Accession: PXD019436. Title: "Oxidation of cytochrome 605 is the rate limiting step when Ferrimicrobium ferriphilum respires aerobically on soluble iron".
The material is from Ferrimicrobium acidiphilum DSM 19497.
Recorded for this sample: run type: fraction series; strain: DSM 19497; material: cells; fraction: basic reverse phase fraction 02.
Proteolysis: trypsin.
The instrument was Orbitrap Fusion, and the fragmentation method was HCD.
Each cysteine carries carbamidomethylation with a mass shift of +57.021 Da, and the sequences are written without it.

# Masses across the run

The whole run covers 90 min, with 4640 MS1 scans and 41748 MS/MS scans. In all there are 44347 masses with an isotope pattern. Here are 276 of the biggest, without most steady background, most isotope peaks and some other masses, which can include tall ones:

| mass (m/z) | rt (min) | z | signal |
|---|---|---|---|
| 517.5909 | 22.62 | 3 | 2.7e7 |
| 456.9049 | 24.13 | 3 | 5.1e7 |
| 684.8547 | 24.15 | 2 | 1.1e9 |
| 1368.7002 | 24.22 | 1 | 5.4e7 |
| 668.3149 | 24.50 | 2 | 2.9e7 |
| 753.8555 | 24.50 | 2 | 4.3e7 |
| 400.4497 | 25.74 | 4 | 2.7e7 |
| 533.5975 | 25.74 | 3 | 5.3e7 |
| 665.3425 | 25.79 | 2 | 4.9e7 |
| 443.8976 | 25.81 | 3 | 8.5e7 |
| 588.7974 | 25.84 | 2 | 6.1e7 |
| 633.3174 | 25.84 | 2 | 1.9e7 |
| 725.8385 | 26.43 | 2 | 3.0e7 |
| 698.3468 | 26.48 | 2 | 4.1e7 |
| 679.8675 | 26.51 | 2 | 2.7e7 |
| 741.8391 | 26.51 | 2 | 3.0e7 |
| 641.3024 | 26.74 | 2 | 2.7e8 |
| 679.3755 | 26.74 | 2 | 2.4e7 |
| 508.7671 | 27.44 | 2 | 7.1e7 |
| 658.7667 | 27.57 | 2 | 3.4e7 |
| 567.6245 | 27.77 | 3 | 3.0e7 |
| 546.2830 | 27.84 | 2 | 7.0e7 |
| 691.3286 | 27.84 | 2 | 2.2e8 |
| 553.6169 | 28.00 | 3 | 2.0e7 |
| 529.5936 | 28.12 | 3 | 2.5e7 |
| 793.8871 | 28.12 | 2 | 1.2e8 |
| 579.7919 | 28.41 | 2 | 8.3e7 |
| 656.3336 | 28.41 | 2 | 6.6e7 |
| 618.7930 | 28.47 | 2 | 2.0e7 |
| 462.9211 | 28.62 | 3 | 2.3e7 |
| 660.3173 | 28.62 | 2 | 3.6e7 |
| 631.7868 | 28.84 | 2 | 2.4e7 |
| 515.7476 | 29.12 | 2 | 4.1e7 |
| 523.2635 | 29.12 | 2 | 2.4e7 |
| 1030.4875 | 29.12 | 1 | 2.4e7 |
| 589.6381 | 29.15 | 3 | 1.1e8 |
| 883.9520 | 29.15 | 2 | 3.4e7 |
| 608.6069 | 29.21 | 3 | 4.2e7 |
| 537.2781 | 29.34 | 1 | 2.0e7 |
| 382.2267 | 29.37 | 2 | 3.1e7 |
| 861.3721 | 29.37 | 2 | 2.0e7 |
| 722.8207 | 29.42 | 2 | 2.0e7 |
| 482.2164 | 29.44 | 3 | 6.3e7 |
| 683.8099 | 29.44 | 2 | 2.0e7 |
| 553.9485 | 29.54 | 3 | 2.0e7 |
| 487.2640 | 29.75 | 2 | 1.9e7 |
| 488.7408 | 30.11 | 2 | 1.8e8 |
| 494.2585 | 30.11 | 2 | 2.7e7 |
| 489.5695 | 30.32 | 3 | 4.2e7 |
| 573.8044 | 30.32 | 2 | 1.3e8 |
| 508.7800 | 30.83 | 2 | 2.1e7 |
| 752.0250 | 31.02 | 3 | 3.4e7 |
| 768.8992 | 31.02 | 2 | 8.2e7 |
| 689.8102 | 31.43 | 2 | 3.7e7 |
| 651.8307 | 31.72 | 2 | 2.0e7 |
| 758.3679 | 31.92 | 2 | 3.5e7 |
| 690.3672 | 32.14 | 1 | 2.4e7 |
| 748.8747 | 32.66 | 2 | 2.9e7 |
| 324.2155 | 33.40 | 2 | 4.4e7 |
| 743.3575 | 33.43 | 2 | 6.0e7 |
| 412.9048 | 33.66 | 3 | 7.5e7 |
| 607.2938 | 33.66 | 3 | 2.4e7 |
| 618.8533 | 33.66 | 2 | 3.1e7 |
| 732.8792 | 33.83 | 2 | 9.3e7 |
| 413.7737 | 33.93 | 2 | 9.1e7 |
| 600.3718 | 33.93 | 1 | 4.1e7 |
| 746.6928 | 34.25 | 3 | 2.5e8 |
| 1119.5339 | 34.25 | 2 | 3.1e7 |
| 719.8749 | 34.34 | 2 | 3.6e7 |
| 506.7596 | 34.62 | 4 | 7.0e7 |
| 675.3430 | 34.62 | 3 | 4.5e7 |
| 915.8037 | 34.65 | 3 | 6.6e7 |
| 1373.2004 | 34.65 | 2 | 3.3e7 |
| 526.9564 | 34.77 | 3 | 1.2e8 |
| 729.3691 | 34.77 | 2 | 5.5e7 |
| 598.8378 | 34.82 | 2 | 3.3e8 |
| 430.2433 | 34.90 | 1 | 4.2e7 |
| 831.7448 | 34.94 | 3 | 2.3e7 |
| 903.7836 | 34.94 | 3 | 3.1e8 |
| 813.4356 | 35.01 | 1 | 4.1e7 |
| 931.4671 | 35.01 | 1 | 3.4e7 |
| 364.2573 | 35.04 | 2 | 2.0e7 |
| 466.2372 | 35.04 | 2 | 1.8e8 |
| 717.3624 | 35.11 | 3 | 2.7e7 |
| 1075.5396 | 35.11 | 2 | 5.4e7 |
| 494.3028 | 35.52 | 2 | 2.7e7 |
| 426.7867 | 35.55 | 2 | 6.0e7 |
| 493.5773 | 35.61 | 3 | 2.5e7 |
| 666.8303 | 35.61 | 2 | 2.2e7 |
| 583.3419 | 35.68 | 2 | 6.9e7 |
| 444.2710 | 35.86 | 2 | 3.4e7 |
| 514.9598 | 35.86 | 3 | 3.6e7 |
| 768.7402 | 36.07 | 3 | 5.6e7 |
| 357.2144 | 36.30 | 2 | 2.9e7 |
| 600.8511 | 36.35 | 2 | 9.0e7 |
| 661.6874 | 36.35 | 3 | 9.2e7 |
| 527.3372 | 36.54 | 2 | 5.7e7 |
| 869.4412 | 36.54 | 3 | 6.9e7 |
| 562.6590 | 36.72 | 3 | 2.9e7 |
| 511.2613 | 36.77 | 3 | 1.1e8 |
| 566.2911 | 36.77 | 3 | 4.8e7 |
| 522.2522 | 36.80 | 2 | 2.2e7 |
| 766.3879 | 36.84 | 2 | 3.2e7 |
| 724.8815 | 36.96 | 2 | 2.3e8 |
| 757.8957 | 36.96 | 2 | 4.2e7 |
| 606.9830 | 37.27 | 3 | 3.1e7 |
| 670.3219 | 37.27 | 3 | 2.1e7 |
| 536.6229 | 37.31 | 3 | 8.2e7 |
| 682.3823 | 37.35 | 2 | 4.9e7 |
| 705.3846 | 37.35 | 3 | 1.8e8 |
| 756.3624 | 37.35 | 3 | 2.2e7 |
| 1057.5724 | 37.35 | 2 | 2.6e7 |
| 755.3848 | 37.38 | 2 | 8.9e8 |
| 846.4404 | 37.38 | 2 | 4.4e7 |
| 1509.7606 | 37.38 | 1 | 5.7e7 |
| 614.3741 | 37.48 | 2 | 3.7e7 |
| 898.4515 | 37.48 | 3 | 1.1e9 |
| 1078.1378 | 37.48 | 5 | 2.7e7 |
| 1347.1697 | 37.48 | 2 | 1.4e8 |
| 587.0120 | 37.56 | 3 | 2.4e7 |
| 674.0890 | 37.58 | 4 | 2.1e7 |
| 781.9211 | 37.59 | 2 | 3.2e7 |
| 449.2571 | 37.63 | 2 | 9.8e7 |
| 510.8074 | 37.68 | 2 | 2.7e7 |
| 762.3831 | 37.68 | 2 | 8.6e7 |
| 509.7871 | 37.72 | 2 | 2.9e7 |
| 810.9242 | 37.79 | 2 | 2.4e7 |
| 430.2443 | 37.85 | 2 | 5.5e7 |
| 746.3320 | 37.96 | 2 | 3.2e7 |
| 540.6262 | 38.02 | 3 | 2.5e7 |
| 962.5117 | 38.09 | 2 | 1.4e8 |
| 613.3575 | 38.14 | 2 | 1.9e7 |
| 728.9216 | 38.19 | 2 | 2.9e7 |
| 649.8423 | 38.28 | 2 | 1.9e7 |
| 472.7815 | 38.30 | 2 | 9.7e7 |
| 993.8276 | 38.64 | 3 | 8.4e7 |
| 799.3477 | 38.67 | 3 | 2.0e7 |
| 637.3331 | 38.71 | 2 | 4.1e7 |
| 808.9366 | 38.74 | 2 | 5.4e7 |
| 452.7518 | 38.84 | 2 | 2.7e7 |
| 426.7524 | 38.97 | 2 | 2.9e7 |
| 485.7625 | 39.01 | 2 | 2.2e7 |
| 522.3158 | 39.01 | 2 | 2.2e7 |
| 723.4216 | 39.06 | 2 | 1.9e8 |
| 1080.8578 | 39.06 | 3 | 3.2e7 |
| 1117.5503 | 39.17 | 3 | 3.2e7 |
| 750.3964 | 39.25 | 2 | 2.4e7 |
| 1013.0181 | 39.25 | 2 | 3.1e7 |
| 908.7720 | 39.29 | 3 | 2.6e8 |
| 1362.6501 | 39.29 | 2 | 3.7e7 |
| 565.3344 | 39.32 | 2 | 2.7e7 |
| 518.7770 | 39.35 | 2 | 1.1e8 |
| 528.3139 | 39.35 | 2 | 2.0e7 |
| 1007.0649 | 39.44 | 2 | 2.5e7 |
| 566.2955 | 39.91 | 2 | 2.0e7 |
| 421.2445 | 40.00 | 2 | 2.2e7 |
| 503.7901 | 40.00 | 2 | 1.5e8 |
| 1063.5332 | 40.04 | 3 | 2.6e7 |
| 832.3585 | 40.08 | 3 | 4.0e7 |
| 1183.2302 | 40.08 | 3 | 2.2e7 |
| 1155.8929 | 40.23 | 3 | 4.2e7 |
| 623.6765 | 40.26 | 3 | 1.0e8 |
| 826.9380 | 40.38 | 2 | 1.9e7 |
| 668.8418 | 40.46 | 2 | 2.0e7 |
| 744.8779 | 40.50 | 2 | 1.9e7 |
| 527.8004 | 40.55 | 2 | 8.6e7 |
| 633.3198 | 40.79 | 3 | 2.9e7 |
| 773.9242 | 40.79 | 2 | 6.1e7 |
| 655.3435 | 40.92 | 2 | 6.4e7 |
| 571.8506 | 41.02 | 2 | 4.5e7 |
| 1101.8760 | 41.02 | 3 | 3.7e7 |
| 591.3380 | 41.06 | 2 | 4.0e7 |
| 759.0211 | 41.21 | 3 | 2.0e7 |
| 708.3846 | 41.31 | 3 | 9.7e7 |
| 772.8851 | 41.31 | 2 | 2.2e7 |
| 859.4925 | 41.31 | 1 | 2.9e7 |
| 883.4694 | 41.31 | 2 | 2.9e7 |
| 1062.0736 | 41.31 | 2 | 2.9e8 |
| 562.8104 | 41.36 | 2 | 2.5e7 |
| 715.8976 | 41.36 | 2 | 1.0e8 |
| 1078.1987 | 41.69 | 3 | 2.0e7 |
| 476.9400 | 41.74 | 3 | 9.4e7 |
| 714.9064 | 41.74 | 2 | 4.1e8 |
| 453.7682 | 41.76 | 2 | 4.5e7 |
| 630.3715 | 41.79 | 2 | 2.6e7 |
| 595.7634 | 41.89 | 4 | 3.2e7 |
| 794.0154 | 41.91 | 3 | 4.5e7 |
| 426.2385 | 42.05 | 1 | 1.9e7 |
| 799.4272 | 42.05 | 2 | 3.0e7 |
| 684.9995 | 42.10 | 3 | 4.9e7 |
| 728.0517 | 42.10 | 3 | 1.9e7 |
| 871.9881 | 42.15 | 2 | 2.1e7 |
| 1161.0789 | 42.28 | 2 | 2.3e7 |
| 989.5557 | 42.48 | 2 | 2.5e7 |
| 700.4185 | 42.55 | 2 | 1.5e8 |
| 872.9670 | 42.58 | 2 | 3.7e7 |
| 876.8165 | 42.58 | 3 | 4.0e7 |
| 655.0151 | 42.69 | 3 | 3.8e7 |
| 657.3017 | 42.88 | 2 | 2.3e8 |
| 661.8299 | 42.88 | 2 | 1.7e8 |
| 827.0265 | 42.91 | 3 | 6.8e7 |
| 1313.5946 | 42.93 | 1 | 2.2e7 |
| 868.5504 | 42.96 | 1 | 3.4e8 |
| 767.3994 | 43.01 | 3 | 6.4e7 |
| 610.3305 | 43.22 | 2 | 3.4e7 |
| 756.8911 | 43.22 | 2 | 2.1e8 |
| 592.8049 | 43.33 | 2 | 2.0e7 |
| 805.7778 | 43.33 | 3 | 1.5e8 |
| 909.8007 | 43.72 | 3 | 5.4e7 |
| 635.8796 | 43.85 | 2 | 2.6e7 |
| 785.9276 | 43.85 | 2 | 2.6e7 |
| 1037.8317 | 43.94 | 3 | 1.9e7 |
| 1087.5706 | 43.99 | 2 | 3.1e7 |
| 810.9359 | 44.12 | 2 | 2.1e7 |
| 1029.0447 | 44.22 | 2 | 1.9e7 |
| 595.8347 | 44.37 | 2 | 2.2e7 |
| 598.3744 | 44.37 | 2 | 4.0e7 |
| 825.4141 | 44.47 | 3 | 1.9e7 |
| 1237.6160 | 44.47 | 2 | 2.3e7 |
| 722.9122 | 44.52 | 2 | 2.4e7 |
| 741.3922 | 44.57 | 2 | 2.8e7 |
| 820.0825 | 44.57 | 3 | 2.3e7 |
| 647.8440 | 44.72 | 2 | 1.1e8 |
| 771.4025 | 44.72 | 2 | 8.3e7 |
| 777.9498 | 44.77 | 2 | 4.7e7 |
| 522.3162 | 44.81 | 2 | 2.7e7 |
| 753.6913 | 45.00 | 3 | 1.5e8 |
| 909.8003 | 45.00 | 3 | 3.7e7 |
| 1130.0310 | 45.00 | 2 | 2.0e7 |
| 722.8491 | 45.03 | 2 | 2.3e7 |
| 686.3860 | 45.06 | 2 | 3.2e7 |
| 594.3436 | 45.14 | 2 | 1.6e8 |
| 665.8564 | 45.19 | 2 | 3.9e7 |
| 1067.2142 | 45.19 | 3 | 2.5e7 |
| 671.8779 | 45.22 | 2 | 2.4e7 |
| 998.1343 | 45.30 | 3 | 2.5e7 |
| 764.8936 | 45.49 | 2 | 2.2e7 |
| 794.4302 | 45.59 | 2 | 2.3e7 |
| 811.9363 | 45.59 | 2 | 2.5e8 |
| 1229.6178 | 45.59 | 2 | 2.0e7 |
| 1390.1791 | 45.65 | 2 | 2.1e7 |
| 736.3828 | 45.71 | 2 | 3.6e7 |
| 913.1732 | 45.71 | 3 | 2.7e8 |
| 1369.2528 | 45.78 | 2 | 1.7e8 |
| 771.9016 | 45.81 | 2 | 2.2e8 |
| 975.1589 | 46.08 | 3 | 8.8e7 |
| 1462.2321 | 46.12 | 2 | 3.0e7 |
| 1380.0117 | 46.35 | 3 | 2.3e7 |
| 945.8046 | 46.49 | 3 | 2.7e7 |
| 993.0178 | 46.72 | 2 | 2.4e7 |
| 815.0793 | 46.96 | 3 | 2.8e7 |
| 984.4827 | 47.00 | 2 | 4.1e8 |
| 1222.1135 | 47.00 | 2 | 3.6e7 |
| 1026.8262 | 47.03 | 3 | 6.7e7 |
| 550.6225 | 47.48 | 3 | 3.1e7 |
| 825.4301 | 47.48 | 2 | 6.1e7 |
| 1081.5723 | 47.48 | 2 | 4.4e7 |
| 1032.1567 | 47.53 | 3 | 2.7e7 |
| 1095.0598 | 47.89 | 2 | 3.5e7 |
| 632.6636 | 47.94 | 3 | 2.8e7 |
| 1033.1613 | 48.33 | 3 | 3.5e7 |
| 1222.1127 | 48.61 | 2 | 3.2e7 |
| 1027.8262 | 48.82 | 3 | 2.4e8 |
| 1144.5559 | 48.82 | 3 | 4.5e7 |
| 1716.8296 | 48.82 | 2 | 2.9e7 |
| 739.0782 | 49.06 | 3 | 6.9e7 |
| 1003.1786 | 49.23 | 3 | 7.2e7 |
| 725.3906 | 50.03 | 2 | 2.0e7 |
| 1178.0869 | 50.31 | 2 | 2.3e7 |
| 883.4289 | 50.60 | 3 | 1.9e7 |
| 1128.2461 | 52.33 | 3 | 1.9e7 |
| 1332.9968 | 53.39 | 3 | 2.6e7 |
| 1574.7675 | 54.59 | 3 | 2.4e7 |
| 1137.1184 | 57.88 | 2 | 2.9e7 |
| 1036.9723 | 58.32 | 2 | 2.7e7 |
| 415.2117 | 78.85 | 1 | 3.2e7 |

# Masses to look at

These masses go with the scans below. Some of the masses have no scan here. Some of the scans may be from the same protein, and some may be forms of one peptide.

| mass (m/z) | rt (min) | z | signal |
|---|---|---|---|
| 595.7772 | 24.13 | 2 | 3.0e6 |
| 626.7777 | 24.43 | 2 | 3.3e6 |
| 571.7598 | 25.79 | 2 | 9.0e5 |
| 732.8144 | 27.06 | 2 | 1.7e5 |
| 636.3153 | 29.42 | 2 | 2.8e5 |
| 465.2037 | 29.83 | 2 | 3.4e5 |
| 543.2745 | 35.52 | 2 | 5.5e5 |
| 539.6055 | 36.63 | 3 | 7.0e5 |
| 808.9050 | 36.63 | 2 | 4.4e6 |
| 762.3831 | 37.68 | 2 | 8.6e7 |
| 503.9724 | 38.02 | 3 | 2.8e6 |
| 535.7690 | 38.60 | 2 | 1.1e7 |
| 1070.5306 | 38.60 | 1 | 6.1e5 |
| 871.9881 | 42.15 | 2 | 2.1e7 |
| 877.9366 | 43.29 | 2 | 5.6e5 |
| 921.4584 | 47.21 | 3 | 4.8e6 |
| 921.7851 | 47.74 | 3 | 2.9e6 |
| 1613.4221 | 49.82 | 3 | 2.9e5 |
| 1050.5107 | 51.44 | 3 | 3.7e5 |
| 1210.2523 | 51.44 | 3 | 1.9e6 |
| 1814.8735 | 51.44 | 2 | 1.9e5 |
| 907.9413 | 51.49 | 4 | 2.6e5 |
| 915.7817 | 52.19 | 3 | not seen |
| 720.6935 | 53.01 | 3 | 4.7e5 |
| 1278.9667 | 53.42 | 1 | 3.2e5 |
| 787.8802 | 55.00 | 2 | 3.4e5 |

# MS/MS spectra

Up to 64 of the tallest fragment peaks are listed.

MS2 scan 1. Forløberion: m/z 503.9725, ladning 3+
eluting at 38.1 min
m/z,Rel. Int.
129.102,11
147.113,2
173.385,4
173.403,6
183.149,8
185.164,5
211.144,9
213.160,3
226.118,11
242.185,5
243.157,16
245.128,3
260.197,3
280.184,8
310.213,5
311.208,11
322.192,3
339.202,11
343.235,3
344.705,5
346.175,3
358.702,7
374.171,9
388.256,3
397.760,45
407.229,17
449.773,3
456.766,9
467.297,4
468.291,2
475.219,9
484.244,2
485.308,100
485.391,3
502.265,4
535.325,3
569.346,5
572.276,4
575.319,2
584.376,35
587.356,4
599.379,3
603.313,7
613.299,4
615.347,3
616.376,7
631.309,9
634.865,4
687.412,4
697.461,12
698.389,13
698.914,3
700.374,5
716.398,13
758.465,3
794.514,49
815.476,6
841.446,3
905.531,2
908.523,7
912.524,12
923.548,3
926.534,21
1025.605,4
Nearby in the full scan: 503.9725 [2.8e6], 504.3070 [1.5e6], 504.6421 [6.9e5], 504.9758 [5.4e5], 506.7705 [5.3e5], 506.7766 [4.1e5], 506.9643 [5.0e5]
Ions assigned: 147.113 y1 +K, 260.197 y2 +I, 388.256 y4 +GA, 485.308 y5 +P, 243.157 y5(2+), 584.376 y6 +V, 697.461 y7 +L, 794.514 y8 +P, 397.760 y8(2+), 923.548 y9 +E, 634.865 y12(2+) +TPF, 698.914 y13(2+) +K, 242.185 b2 +IK, 343.235 b3 +T, 587.356 b5 +PF, 716.398 b6 +E, 358.702 b6(2+), 407.229 b7(2+) +P, 926.534 b8 +L, 1025.605 b9 +V, 129.102 y1-H2O, 569.346 b5-H2O, 698.389 b6-H2O, 908.523 b8-H2O, 183.149 internal PL-CO, 185.164 internal LV-CO, 211.144 internal PL, 213.160 internal LV, 226.118 internal PGA, 245.128 internal PF, 310.213 internal PLV, 339.202 internal PGAI, 346.175 internal TPF, 374.171 internal PFE, 475.219 internal TPFE, 535.325 internal PLVPGA
Putative peptide: IKTPFEPLVPGAIK
Estimated confidence: firm
Close rivals: none
Source protein: L-lysine--8-amino-7-oxononanoate transaminase (bioK1, A0A0D8FYE0)

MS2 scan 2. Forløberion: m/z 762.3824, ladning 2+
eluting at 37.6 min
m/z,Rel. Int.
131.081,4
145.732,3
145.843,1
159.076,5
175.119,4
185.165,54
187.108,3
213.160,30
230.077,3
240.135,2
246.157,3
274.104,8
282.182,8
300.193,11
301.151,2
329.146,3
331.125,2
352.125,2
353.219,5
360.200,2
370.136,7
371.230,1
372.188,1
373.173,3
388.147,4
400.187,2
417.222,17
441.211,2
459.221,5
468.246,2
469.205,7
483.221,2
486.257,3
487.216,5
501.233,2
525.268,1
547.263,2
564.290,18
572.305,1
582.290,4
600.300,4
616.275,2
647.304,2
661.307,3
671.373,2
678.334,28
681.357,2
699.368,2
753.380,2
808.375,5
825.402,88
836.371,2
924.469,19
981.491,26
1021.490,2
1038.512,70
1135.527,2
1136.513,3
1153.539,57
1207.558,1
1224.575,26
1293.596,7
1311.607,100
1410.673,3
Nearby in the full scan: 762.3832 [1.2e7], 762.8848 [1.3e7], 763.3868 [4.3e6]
Ions assigned: -
Putative peptide: no confident match

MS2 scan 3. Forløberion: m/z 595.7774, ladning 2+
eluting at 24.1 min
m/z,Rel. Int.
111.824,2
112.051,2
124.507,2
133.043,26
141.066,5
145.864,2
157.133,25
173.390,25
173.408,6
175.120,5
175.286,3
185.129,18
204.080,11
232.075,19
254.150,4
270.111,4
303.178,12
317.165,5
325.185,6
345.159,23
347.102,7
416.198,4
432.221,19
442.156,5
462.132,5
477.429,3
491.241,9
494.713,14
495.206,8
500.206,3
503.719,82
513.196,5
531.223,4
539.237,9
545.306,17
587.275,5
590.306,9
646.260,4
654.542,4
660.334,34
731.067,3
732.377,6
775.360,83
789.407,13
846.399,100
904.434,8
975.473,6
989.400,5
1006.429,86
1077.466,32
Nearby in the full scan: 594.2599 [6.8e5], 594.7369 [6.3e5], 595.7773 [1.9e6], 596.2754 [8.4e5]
Ions assigned: 175.120 y1 +R, 303.178 y2 +Q, 432.221 y3 +E, 545.306 y4 +I, 660.334 y5 +D, 775.360 y6 +D, 846.399 y7 +A, 1006.429 y8 +C, 503.719 y8(2+), 1077.466 y9 +A, 539.237 y9(2+), 185.129 b2 +LA, 345.159 b3 +C, 416.198 b4 +A, 531.223 b5 +D, 989.400 y8-NH3, 494.713 y8-H2O(2+), 495.206 y8-NH3(2+), 157.133 a2, 317.165 a3, 204.080 internal AC-CO, 232.075 internal AC, 347.102 internal CAD, 462.132 internal CADD, 133.043 immonium C(cam)
Putative peptide: LACADDIEQR
Estimated confidence: firm
Close rivals: none
Source protein: L-lysine--8-amino-7-oxononanoate transaminase (bioK1, A0A0D8FYE0)

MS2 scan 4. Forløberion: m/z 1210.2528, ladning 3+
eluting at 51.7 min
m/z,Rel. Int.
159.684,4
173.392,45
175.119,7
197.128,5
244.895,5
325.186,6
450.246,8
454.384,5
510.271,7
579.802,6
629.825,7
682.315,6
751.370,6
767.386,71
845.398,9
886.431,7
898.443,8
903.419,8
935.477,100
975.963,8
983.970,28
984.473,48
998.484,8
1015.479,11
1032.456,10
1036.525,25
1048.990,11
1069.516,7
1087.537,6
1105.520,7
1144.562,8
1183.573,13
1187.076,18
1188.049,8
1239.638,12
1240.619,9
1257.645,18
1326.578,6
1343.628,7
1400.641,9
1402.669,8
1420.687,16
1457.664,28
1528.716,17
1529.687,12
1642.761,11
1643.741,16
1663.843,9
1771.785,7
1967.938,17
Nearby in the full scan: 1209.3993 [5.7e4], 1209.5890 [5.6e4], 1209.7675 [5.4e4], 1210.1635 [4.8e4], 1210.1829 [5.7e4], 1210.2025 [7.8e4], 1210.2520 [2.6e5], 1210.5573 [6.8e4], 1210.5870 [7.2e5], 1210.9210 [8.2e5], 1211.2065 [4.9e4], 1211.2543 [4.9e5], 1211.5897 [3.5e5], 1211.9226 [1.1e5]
Ions assigned: 175.119 y1 +R, 450.246 y3 +FQ, 767.386 y6 +PGY, 935.477 y8 +PA, 1036.525 y9 +T, 1183.573 y10 +F, 1343.628 y11 +C, 1400.641 y12 +G, 1457.664 y13 +G, 1528.716 y14 +A, 1642.761 y15 +N, 983.970 y18(2+) +PVQ, 903.419 b8, 1087.537 b10 +IA, 1257.645 b12 +AV, 1420.687 b13 +Y, 1326.578 y11-NH3, 998.484 b9-H2O, 1069.516 b10-H2O, 1239.638 b12-H2O, 1402.669 b13-H2O, 197.128 internal PV, 325.186 internal PVQ, 510.271 internal PVQNA, 984.473 y18(2+) isotope
Putative peptide: IEFEGPETIAAVYLEPVQNAGGCFTPAPGYFQR
Estimated confidence: firm
Close rivals: none
Source protein: L-lysine--8-amino-7-oxononanoate transaminase (bioK1, A0A0D8FYE0)

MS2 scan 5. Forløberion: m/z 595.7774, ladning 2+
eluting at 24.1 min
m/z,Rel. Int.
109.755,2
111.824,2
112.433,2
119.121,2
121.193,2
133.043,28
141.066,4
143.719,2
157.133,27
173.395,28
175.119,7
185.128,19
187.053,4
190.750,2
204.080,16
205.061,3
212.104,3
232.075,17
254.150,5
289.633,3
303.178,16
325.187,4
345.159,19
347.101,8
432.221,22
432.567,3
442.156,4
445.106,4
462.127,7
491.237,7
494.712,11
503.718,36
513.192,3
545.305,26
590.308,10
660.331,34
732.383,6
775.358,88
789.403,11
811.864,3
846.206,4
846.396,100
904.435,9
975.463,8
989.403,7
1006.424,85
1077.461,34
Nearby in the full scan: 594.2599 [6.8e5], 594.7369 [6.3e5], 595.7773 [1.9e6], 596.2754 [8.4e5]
The same precursor as scan 3 and at about the same time. Recurring here: that scan's y3, y4, y5, y6, y7, y8, y8(2+) and y9.
Ions assigned: 175.119 y1 +R, 303.178 y2 +Q, 432.221 y3 +E, 545.305 y4 +I, 660.331 y5 +D, 775.358 y6 +D, 846.396 y7 +A, 1006.424 y8 +C, 503.718 y8(2+), 1077.461 y9 +A, 185.128 b2 +LA, 345.159 b3 +C, 989.403 y8-NH3, 494.712 y8-H2O(2+), 157.133 a2, 204.080 internal AC-CO, 232.075 internal AC, 347.101 internal CAD, 462.127 internal CADD, 133.043 immonium C(cam)
Putative peptide: LACADDIEQR
Estimated confidence: firm
Close rivals: none
Source protein: L-lysine--8-amino-7-oxononanoate transaminase (bioK1, A0A0D8FYE0)

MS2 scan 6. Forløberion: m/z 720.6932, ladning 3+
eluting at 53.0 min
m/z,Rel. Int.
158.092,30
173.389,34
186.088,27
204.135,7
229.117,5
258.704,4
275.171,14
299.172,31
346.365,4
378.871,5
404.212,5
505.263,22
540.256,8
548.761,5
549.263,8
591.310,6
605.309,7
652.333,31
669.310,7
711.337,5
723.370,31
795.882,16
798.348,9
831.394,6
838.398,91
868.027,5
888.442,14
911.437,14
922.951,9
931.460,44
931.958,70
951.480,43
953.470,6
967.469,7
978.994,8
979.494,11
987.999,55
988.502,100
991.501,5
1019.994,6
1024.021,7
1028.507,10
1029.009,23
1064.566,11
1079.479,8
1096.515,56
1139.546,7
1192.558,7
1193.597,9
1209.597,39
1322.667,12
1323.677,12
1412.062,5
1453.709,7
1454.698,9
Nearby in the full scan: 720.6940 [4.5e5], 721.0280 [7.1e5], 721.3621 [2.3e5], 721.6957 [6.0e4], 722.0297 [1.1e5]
Ions assigned: 204.135 y2 +GK, 275.171 y3 +A, 404.212 y4 +E, 505.263 y5 +T, 652.333 y6 +F, 723.370 y7 +A, 838.398 y8 +D, 951.480 y9 +L, 1064.566 y10 +L, 1193.597 y11 +E, 1453.709 y13 +ME, 795.882 y14(2+) +H, 831.394 y15(2+) +A, 931.460 y17(2+) +SL, 987.999 y18(2+) +L, 186.088 b2 +NA, 299.172 b3 +L, 967.469 b9, 1096.515 b10 +E, 548.761 b10(2+), 1209.597 b11 +L, 605.309 b11(2+), 1322.667 b12 +L, 922.951 y17-NH3(2+), 978.994 y18-H2O(2+), 979.494 y18-NH3(2+), 1079.479 b10-NH3, 1192.558 b11-NH3, 158.092 a2, 229.117 internal LD, 931.958 y17(2+) isotope, 988.502 y18(2+) isotope, 1323.677 b12 isotope
Putative peptide: NALSLAHMEELLDAFTEAGK
Estimated confidence: firm
Close rivals: none
Source protein: Enoyl-CoA hydratase domain-containing protein 3, mitochondrial (scpB, A0A0D8FYW5)

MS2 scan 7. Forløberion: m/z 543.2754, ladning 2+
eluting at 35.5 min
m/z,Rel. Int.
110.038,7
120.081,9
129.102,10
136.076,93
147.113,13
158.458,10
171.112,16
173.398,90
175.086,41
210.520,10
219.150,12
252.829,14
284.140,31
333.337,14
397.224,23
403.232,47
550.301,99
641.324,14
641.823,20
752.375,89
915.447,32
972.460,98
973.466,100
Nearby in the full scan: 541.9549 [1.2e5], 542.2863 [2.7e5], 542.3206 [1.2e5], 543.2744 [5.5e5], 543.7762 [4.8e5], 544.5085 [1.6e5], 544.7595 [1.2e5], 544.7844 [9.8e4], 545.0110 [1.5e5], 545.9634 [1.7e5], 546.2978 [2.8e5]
Ions assigned: 147.113 y1 +K, 403.232 y4 +GAQ, 550.301 y5 +F, 752.375 y6 +W(ox), 915.447 y7 +Y, 972.460 y8 +G, 171.112 b2 +LG, 129.102 y1-H2O, 120.081 immonium F, 136.076 immonium Y, 973.466 y8 isotope
Putative peptide: LGYW(ox)FGAQK
Estimated confidence: good
Close rivals: none
Source protein: L-lysine--8-amino-7-oxononanoate transaminase (bioK1, A0A0D8FYE0)

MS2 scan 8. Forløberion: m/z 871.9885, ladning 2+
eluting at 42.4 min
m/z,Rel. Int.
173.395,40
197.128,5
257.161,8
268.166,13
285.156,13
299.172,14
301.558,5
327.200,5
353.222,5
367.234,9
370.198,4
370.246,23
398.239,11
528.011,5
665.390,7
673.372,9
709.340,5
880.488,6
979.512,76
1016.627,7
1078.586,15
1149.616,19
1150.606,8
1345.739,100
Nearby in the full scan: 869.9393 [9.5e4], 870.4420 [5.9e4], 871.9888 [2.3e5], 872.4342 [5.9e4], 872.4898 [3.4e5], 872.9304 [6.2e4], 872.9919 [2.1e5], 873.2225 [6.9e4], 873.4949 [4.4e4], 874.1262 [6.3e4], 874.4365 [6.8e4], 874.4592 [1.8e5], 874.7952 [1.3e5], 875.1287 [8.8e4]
Ions assigned: 979.512 y9, 1078.586 y10 +V, 1149.616 y11 +A, 1345.739 y13 +PV, 673.372 y13(2+), 299.172 b4, 398.239 b5 +V, 370.246 a5, 197.128 internal VP, 268.166 internal PVA, 285.156 internal AGGV, 367.234 internal VPVA
Putative peptide: LAGGVPVAVPTDLSTAFK
Estimated confidence: good
Close rivals: none
Source protein: Aminotransferase (FEAC_05990, A0A0D8FWK7)

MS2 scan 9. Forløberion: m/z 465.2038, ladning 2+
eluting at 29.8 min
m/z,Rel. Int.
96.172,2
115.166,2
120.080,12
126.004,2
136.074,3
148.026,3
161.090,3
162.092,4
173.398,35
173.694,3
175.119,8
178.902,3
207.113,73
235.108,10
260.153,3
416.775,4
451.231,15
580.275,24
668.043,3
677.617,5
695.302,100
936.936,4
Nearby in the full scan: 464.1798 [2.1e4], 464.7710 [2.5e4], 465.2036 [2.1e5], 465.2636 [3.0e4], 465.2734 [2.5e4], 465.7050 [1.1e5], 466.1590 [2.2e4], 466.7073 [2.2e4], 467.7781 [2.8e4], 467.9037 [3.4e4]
Ions assigned: 175.119 y1 +R, 451.231 y3 +FQ(deam), 580.275 y4 +E, 695.302 y5 +D, 235.108 b2 +SF, 207.113 a2, 120.080 immonium F
Putative peptide: SFDEFQ(deam)R
Estimated confidence: good
Close rivals: none
Source protein: Anthranilate synthase component 1 (trpE, A0A0D8FUL2)

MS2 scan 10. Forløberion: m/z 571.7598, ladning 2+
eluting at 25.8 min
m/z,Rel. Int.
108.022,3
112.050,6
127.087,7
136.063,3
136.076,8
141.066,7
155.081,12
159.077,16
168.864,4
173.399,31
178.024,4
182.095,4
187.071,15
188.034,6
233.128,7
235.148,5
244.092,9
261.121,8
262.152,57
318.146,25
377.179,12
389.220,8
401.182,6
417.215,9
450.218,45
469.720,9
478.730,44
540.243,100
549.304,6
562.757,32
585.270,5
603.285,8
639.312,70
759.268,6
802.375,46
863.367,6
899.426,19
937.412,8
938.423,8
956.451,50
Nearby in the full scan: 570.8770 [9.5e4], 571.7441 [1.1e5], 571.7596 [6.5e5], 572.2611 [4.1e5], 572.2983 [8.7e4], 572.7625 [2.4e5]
Ions assigned: 262.152 y2 +SR, 377.179 y3 +D, 540.243 y4 +Y, 639.312 y5 +V, 802.375 y6 +Y, 899.426 y7 +P, 450.218 y7(2+), 956.451 y8 +G, 478.730 y8(2+), 187.071 b2 +GQ(deam), 244.092 b3 +G, 603.285 b6 +PYV, 469.720 y8-H2O(2+), 585.270 b6-H2O, 863.367 b8-H2O, 159.077 a2, 562.757 precursor-H2O(2+), 127.087 internal GP-CO, 155.081 internal GP, 318.146 internal GPY, 417.215 internal GPYV, 136.076 immonium Y
Putative peptide: GQ(deam)GPYVYDSR
Estimated confidence: firm
Close rivals: none
Source protein: L-lysine--8-amino-7-oxononanoate transaminase (bioK1, A0A0D8FYE0)

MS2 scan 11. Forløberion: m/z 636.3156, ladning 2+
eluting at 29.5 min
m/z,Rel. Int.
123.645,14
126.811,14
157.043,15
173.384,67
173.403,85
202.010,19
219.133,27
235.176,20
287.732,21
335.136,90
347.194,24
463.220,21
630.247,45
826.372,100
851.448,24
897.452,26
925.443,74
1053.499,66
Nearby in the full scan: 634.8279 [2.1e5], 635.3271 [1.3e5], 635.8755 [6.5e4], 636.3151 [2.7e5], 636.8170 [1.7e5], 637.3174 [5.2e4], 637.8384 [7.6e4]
Ions assigned: 219.133 y2 +LS, 347.194 y3 +Q, 630.247 b6, 826.372 b8 +PV, 925.443 b9 +V, 463.220 b9(2+), 1053.499 b10 +Q
Putative peptide: ADDRGDPVVQLS
Estimated confidence: good
Close rivals: none
Source protein: L-lysine--8-amino-7-oxononanoate transaminase (bioK1, A0A0D8FYE0)

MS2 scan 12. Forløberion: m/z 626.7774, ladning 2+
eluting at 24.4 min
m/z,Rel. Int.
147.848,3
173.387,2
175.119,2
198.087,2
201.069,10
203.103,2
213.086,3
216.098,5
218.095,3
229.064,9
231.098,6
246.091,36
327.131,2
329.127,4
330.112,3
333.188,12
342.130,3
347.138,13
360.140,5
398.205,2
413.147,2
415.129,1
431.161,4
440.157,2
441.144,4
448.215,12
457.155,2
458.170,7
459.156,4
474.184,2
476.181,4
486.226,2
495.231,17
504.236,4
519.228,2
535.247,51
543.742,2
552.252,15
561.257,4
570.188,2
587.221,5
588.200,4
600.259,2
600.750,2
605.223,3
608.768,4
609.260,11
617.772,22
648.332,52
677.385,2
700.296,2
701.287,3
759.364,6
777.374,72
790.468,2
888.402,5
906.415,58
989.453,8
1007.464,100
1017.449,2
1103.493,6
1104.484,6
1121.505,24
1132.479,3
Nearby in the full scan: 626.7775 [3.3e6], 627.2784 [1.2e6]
Ions assigned: 175.119 y1 +R, 333.188 y3 +SA, 448.215 y4 +D, 535.247 y5 +S, 648.332 y6 +L, 777.374 y7 +E, 906.415 y8 +E, 1007.464 y9 +T, 504.236 y9(2+), 1121.505 y10 +N, 561.257 y10(2+), 246.091 b2 +MN, 347.138 b3 +T, 476.181 b4 +E, 605.223 b5 +E, 759.364 y7-H2O, 888.402 y8-H2O, 989.453 y9-H2O, 495.231 y9-H2O(2+), 1103.493 y10-H2O, 1104.484 y10-NH3, 552.252 y10-H2O(2+), 229.064 b2-NH3, 329.127 b3-H2O, 330.112 b3-NH3, 458.170 b4-H2O, 459.156 b4-NH3, 588.200 b5-NH3, 700.296 b6-H2O, 701.287 b6-NH3, 218.095 a2, 617.772 precursor-H2O(2+), 198.087 internal NT-H2O, 203.103 internal TE-CO, 213.086 internal TE-H2O, 216.098 internal NT, 231.098 internal TE, 342.130 internal TEE-H2O, 360.140 internal TEE, 474.184 internal NTEE
Putative peptide: MNTEELSDSAR
Estimated confidence: firm
Close rivals: none
Source protein: L-lysine--8-amino-7-oxononanoate transaminase (bioK1, A0A0D8FYE0)

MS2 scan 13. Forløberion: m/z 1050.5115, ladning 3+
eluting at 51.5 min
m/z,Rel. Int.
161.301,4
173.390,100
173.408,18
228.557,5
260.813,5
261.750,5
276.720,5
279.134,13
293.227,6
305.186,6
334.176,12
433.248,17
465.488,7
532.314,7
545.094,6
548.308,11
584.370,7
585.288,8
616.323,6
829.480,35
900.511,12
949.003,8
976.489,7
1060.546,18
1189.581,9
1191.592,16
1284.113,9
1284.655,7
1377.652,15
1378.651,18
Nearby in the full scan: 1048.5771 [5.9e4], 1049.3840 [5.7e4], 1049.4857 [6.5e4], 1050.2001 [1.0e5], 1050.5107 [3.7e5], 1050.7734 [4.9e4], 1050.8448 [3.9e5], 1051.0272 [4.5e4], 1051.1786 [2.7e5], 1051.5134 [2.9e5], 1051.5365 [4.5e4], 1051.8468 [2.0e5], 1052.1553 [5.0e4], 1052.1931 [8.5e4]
Ions assigned: 305.186 y3 +ASK, 548.308 y6 +GSV, 829.480 y9 +PAI, 900.511 y10 +A, 1060.546 y11 +C, 1189.581 y12 +E, 1377.652 y14 +GM, 334.176 b3 +GLY, 433.248 b4 +V, 532.314 b5 +V, 976.489 b9, 1378.651 b12-NH3
Putative peptide: GLYVVSDEIYQQLTYGMECAPAIGSVASK
Estimated confidence: good
Close rivals: none
Source protein: Aminotransferase (FEAC_05990, A0A0D8FWK7)

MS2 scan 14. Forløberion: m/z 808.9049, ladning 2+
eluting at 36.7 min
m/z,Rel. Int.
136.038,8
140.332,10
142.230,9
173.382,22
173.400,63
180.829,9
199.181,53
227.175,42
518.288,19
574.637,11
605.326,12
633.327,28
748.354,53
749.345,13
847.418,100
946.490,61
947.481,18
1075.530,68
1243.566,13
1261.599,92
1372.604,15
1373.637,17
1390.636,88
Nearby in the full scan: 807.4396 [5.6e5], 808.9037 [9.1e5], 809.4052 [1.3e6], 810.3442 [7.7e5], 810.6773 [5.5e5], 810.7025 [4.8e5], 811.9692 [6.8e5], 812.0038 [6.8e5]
Ions assigned: 518.288 y4, 633.327 y5 +D, 748.354 y6 +D, 847.418 y7 +V, 946.490 y8 +V, 1075.530 y9 +E, 1261.599 y11 +GE, 1390.636 y12 +E, 227.175 b2 +IL, 1243.566 y11-H2O, 1372.604 y12-H2O, 199.181 a2
Putative peptide: ILEGEEVVDDTLER
Estimated confidence: firm
Close rivals: none
Source protein: Uncharacterized protein (FEAC_06450, A0A0D8FWP1)

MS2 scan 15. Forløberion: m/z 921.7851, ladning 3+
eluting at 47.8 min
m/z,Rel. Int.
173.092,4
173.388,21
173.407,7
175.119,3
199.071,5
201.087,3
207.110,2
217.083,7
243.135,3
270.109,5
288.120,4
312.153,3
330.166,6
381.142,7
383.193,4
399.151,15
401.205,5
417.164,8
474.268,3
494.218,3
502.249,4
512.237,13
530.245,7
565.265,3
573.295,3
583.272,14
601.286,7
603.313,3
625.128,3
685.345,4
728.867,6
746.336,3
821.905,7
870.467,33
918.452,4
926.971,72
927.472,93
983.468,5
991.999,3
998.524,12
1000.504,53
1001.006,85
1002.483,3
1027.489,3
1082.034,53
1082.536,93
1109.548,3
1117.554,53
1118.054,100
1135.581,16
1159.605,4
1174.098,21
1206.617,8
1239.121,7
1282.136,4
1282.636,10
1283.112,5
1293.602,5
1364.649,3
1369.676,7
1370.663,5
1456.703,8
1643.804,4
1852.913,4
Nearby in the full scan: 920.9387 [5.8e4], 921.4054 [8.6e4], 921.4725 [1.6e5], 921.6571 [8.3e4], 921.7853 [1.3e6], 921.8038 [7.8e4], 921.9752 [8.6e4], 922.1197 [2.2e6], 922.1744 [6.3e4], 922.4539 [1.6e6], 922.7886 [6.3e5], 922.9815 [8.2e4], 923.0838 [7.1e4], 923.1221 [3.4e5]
Ions assigned: 175.119 y1 +R, 474.268 y4 +LAD, 603.313 y5 +E, 870.467 y8 +PAV, 998.524 y9 +Q, 1135.581 y10 +H, 1206.617 y11 +A, 1369.676 y12 +Y, 685.345 y12(2+), 1456.703 y13 +S, 728.867 y13(2+), 821.905 y14(2+) +W, 1852.913 y16 +PL, 926.971 y16(2+), 1000.504 y17(2+) +F, 1082.034 y18(2+) +Y, 1117.554 y19(2+) +A, 1174.098 y20(2+) +L, 1282.136 y22(2+) +SE, 201.087 b2 +Q(deam)A, 288.120 b3 +S, 417.164 b4 +E, 530.245 b5 +L, 601.286 b6 +A, 918.452 y16-NH3(2+), 991.999 y17-NH3(2+), 270.109 b3-H2O, 399.151 b4-H2O, 512.237 b5-H2O, 583.272 b6-H2O, 746.336 b7-H2O, 173.092 a2, 502.249 a5, 199.071 internal SE-H2O, 217.083 internal SE, 243.135 internal EL, 312.153 internal SEL-H2O, 330.166 internal SEL, 401.205 internal ASEL, 927.472 y16(2+) isotope, 1001.006 y17(2+) isotope, 1082.536 y18(2+) isotope, 1118.054 y19(2+) isotope, 1282.636 y22(2+) isotope
Putative peptide: Q(deam)ASELAYFPLWSYAHQPAVELADR
Estimated confidence: firm
Close rivals: none
Source protein: L-lysine--8-amino-7-oxononanoate transaminase (bioK1, A0A0D8FYE0)

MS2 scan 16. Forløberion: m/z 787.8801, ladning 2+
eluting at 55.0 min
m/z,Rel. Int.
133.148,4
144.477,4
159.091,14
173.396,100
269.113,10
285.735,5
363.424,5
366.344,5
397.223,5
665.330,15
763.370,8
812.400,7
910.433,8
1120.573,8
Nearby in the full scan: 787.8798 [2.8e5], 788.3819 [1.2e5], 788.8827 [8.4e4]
Ions assigned: 269.113 y2 +SY, 665.330 y5 +PLW, 812.400 y6 +F, 763.370 b7, 910.433 b8 +F, 1120.573 b10 +PL, 397.223 internal PLW, 159.091 immonium W
Putative peptide: QASELAYFPLWSY
Estimated confidence: good
Close rivals: none
Source protein: L-lysine--8-amino-7-oxononanoate transaminase (bioK1, A0A0D8FYE0)

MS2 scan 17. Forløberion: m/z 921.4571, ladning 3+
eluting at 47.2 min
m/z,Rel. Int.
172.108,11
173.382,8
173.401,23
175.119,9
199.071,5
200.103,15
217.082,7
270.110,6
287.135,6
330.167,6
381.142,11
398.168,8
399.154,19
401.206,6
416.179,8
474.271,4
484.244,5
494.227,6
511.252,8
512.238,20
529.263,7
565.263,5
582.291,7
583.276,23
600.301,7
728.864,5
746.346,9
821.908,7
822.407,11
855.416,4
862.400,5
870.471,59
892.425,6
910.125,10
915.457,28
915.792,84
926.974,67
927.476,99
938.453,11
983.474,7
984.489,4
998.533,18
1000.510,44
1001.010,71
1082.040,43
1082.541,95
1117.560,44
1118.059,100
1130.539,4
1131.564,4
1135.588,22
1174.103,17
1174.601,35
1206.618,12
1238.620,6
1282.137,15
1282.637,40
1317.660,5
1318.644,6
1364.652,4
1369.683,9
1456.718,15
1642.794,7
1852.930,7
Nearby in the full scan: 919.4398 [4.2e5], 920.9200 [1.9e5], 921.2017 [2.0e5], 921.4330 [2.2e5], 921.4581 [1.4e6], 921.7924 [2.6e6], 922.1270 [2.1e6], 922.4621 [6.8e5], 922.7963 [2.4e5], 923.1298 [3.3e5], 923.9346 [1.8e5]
Against scan 15, this peptide measures about 0.98 Da lighter. The peaks in common include that scan's y14(2+), y16, y16(2+), y17(2+), y18(2+), y19(2+), y20(2+) and y22(2+). Moved by the same mass: scan 15's b2 to 200.103, b3 to 287.135, b4 to 416.179, b5 to 529.263, b6 to 600.301.
Ions assigned: 175.119 y1 +R, 474.271 y4 +LAD, 870.471 y8, 998.533 y9 +Q, 1135.588 y10 +H, 1206.618 y11 +A, 1369.683 y12 +Y, 1456.718 y13 +S, 728.864 y13(2+), 1642.794 y14 +W, 821.908 y14(2+), 1852.930 y16 +PL, 926.974 y16(2+), 1000.510 y17(2+) +F, 1082.040 y18(2+) +Y, 1117.560 y19(2+) +A, 1174.103 y20(2+) +L, 1238.620 y21(2+) +E, 1282.137 y22(2+) +S, 1317.660 y23(2+) +A, 200.103 b2 +QA, 287.135 b3 +S, 416.179 b4 +E, 529.263 b5 +L, 600.301 b6 +A, 270.110 b3-NH3, 398.168 b4-H2O, 399.154 b4-NH3, 511.252 b5-H2O, 512.238 b5-NH3, 582.291 b6-H2O, 583.276 b6-NH3, 746.346 b7-NH3, 892.425 b8-H2O, 172.108 a2, 915.457 precursor-H2O(3+), 915.792 precursor-NH3(3+), 199.071 internal SE-H2O, 217.082 internal SE, 330.167 internal SEL, 401.206 internal ASEL, 822.407 y14(2+) isotope, 927.476 y16(2+) isotope, 1001.010 y17(2+) isotope, 1082.541 y18(2+) isotope, 1118.059 y19(2+) isotope, 1174.601 y20(2+) isotope, 1282.637 y22(2+) isotope
Putative peptide: QASELAYFPLWSYAHQPAVELADR
Estimated confidence: firm
Close rivals: none
Source protein: L-lysine--8-amino-7-oxononanoate transaminase (bioK1, A0A0D8FYE0)

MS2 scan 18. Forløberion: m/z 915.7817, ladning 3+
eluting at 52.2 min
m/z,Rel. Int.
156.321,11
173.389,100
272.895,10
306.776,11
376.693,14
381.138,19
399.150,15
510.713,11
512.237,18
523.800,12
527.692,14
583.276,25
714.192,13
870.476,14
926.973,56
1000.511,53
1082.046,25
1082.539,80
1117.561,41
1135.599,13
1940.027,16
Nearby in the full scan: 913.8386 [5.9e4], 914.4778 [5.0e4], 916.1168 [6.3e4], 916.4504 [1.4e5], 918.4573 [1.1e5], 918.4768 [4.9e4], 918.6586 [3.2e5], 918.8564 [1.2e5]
Compared with scan 17, the neutral mass is about 17.03 Da lighter. The peaks in common include scan 17's y8, y10, y16(2+), y17(2+), y18(2+) and y19(2+). Moved by the same mass: scan 17's b4 to 399.150, b5 to 512.237, b6 to 583.276.
Ions assigned: 870.476 y8, 1135.599 y10 +HQ, 926.973 y16(2+), 1000.511 y17(2+) +F, 1082.046 y18(2+) +Y, 1117.561 y19(2+) +A, 399.150 b4, 512.237 b5 +L, 583.276 b6 +A, 381.138 b4-H2O
Putative peptide: (pyro)-QASELAYFPLWSYAHQPAVELADR
Estimated confidence: good
Close rivals: none
Source protein: L-lysine--8-amino-7-oxononanoate transaminase (bioK1, A0A0D8FYE0)

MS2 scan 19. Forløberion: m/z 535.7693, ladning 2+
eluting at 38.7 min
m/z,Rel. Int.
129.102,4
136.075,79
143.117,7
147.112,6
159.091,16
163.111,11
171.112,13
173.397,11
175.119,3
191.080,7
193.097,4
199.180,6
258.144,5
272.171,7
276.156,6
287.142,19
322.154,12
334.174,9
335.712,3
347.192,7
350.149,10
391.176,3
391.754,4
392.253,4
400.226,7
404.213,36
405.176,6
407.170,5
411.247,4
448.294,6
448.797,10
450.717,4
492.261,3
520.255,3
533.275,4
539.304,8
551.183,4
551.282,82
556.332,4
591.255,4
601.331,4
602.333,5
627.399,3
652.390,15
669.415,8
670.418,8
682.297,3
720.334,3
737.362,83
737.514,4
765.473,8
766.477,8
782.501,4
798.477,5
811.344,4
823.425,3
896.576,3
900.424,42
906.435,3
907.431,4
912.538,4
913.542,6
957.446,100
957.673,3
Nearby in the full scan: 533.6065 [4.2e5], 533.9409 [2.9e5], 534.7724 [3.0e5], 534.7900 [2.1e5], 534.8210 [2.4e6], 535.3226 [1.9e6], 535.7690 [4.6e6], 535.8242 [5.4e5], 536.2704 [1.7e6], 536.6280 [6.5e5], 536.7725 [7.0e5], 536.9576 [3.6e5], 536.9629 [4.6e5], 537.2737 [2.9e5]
Relative to scan 7, this peptide measures about 15.01 Da lighter. The peaks in common include scan 7's b2 and y1. Shifted by that mass: scan 7's y6 to 737.362, y7 to 900.424, y8 to 957.446.
Ions assigned: 147.112 y1 +K, 276.156 y2 +Q(deam), 347.192 y3 +A, 404.213 y4 +G, 551.282 y5 +F, 737.362 y6 +W, 900.424 y7 +Y, 450.717 y7(2+), 957.446 y8 +G, 171.112 b2 +LG, 334.174 b3 +Y, 520.255 b4 +W, 129.102 y1-H2O, 258.144 y2-H2O, 720.334 y6-NH3, 143.117 a2, 492.261 a4, 322.154 internal YW-CO, 350.149 internal YW, 391.176 internal WFG, 405.176 internal FGAQ(deam), 407.170 internal GYW, 136.075 immonium Y, 159.091 immonium W
Putative peptide: LGYWFGAQ(deam)K
Estimated confidence: firm
Close rivals: none
Source protein: L-lysine--8-amino-7-oxononanoate transaminase (bioK1, A0A0D8FYE0)

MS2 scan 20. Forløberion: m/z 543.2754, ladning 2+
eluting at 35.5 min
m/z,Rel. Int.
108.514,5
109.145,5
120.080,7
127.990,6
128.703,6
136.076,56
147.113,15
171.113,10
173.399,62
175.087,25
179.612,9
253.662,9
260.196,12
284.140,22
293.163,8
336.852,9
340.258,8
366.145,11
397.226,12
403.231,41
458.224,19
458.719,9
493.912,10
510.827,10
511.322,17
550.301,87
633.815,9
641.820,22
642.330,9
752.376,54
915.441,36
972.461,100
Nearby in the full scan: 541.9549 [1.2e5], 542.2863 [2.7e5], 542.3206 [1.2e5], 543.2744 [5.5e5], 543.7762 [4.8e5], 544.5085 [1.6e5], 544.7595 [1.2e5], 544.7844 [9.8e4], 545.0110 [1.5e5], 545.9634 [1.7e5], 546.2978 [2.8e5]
Same precursor as scan 7 and at about the same time. Recurring here: scan 7's b2, y1, y4, y5, y6, y7 and y8.
Ions assigned: 147.113 y1 +K, 403.231 y4 +GAQ, 550.301 y5 +F, 752.376 y6 +W(ox), 915.441 y7 +Y, 458.224 y7(2+), 972.461 y8 +G, 171.113 b2 +LG, 366.145 internal YW(ox), 120.080 immonium F, 136.076 immonium Y
Putative peptide: LGYW(ox)FGAQK
Estimated confidence: good
Close rivals: none
Source protein: L-lysine--8-amino-7-oxononanoate transaminase (bioK1, A0A0D8FYE0)

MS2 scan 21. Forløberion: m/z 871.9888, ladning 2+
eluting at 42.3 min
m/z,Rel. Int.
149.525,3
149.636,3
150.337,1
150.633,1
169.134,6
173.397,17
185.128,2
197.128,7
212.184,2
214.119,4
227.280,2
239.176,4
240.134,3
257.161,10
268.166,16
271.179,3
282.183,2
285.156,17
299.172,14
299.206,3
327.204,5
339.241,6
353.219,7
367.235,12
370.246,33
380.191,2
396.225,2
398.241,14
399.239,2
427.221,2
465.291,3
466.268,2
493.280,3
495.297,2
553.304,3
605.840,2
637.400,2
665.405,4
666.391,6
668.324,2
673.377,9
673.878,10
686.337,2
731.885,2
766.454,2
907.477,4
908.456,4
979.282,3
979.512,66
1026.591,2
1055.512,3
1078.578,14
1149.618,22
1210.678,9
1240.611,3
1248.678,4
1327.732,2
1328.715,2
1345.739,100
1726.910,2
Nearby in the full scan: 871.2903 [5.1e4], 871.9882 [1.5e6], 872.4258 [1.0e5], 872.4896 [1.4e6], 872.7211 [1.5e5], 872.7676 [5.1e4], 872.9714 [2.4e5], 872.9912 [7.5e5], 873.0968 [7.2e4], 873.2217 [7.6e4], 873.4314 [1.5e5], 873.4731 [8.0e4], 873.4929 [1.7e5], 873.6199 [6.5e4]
The same precursor as scan 8 and at about the same time. Shared peaks include scan 8's b4, b5, y9, y10, y11, y13 and y13(2+).
Ions assigned: 466.268 y4, 553.304 y5 +S, 666.391 y6 +L, 979.512 y9 +PTD, 1078.578 y10 +V, 1149.618 y11 +A, 1248.678 y12 +V, 1345.739 y13 +P, 673.377 y13(2+), 185.128 b2 +LA, 299.172 b4 +GG, 398.241 b5 +V, 495.297 b6 +P, 665.405 b8 +VA, 1327.732 y13-H2O, 1328.715 y13-NH3, 271.179 a4, 370.246 a5, 169.134 internal VP-CO, 197.128 internal VP, 214.119 internal GGV, 268.166 internal PVA, 285.156 internal AGGV, 353.219 internal GVPV, 367.235 internal VPVA, 427.221 internal PTDL, 673.878 y13(2+) isotope
Putative peptide: LAGGVPVAVPTDLSTAFK
Estimated confidence: firm
Close rivals: none
Source protein: Aminotransferase (FEAC_05990, A0A0D8FWK7)

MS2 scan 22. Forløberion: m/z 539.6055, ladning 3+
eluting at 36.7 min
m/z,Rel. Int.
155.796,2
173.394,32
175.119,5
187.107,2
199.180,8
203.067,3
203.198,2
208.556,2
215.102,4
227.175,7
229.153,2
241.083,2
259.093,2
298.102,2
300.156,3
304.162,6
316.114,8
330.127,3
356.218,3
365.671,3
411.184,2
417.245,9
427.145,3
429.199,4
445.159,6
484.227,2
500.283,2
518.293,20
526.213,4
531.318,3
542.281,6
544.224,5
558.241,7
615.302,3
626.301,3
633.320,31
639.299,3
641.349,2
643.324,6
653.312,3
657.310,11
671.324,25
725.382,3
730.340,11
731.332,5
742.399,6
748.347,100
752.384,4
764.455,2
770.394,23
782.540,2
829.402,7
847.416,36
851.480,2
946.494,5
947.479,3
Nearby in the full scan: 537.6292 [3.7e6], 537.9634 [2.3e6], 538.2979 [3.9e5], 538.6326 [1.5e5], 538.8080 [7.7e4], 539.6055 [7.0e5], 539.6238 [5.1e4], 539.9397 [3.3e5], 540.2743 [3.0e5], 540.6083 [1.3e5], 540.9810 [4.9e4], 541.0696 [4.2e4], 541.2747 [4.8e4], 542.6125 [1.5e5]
Same neutral mass as scan 14, at another charge and at about the same time. Shared peaks include scan 14's b2, y4, y5, y6 and y7.
Ions assigned: 175.119 y1 +R, 304.162 y2 +E, 417.245 y3 +L, 518.293 y4 +T, 633.320 y5 +D, 748.347 y6 +D, 847.416 y7 +V, 227.175 b2 +IL, 356.218 b3 +E, 542.281 b5 +GE, 671.324 b6 +E, 770.394 b7 +V, 500.283 y4-H2O, 730.340 y6-H2O, 365.671 y6-H2O(2+), 829.402 y7-H2O, 653.312 b6-H2O, 752.384 b7-H2O, 199.180 a2, 742.399 a7, 187.107 internal VD-CO, 215.102 internal VD, 241.083 internal EE-H2O, 259.093 internal EE, 298.102 internal EGE-H2O, 300.156 internal LEG, 316.114 internal EGE, 330.127 internal VDD, 429.199 internal LEGE, 445.159 internal EGEE
Putative peptide: ILEGEEVVDDTLER
Estimated confidence: firm
Close rivals: none
Source protein: Uncharacterized protein (FEAC_06450, A0A0D8FWP1)

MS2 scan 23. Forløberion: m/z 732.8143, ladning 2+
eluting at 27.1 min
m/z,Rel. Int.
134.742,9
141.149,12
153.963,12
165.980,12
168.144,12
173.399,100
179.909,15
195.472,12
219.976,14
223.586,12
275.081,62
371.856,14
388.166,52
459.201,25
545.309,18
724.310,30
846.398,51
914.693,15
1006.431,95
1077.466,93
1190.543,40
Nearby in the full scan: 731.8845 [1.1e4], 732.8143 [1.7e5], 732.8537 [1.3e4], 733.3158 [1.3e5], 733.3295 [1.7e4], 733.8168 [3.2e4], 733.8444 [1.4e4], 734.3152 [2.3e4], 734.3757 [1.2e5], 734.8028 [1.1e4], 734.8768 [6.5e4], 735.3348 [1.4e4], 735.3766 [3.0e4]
Relative to scan 3, this peptide measures about 274.07 Da heavier. Recurring here: scan 3's y4, y7, y8 and y9. Moved by the same mass: scan 3's b2 to 459.201 (b4 here).
Ions assigned: 545.309 y4, 846.398 y7 +ADD, 1006.431 y8 +C, 1077.466 y9 +A, 1190.543 y10 +L, 275.081 b2 +CN, 388.166 b3 +L, 459.201 b4 +A, 724.310 precursor-NH3(2+)
Putative peptide: CNLACADDIEQR
Estimated confidence: good
Close rivals: none
Source protein: L-lysine--8-amino-7-oxononanoate transaminase (bioK1, A0A0D8FYE0)

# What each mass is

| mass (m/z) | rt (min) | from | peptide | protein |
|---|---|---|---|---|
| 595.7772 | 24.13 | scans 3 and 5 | LACADDIEQR | bioK1 |
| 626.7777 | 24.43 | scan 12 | MNTEELSDSAR | bioK1 |
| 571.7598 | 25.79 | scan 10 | GQ(deam)GPYVYDSR | bioK1 |
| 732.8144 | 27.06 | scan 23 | CNLACADDIEQR | bioK1 |
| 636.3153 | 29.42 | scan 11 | ADDRGDPVVQLS | bioK1 |
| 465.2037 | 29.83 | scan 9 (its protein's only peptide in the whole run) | SFDEFQ(deam)R | trpE (rests on one peptide) |
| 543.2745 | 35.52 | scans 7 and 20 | LGYW(ox)FGAQK | bioK1 |
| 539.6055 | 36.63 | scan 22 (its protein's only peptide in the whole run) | ILEGEEVVDDTLER | Uncharacterized protein (A0A0D8FWP1) (rests on one peptide) |
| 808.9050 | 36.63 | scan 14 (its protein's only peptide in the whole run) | ILEGEEVVDDTLER | Uncharacterized protein (A0A0D8FWP1) (rests on one peptide) |
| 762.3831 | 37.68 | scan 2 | not assigned | - |
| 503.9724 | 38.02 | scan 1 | IKTPFEPLVPGAIK | bioK1 |
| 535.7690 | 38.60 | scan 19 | LGYWFGAQ(deam)K | bioK1 |
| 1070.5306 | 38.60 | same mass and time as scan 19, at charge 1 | LGYWFGAQ(deam)K | bioK1 |
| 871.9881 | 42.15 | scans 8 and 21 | LAGGVPVAVPTDLSTAFK | Aminotransferase (A0A0D8FWK7) |
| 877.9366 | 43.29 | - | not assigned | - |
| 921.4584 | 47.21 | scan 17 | QASELAYFPLWSYAHQPAVELADR | bioK1 |
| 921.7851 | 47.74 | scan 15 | Q(deam)ASELAYFPLWSYAHQPAVELADR | bioK1 |
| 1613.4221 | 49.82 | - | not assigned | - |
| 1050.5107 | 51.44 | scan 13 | GLYVVSDEIYQQLTYGMECAPAIGSVASK | Aminotransferase (A0A0D8FWK7) |
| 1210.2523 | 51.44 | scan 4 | IEFEGPETIAAVYLEPVQNAGGCFTPAPGYFQR | bioK1 |
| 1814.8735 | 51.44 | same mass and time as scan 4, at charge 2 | IEFEGPETIAAVYLEPVQNAGGCFTPAPGYFQR | bioK1 |
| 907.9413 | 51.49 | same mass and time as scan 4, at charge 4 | IEFEGPETIAAVYLEPVQNAGGCFTPAPGYFQR | bioK1 |
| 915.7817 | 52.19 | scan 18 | (pyro)-QASELAYFPLWSYAHQPAVELADR | bioK1 |
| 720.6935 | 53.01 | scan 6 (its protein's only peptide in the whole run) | NALSLAHMEELLDAFTEAGK | scpB (rests on one peptide) |
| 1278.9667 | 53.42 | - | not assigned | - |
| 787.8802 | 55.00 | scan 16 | QASELAYFPLWSY | bioK1 |

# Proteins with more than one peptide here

- Scans 1, 3, 4, 5, 7, 10, 11, 12, 15, 16, 17, 18, 19, 20 and 23: 10 peptides of L-lysine--8-amino-7-oxononanoate transaminase (bioK1, A0A0D8FYE0). These scans cover residues 1-11, 35-44, 74-97, 164-177, 195-239, 263-271 and 414-425 of its 453 residues.
- Scans 8, 13 and 21: 2 peptides of Aminotransferase (FEAC_05990, A0A0D8FWK7). These scans cover residues 137-154 and 200-228 of its 401 residues.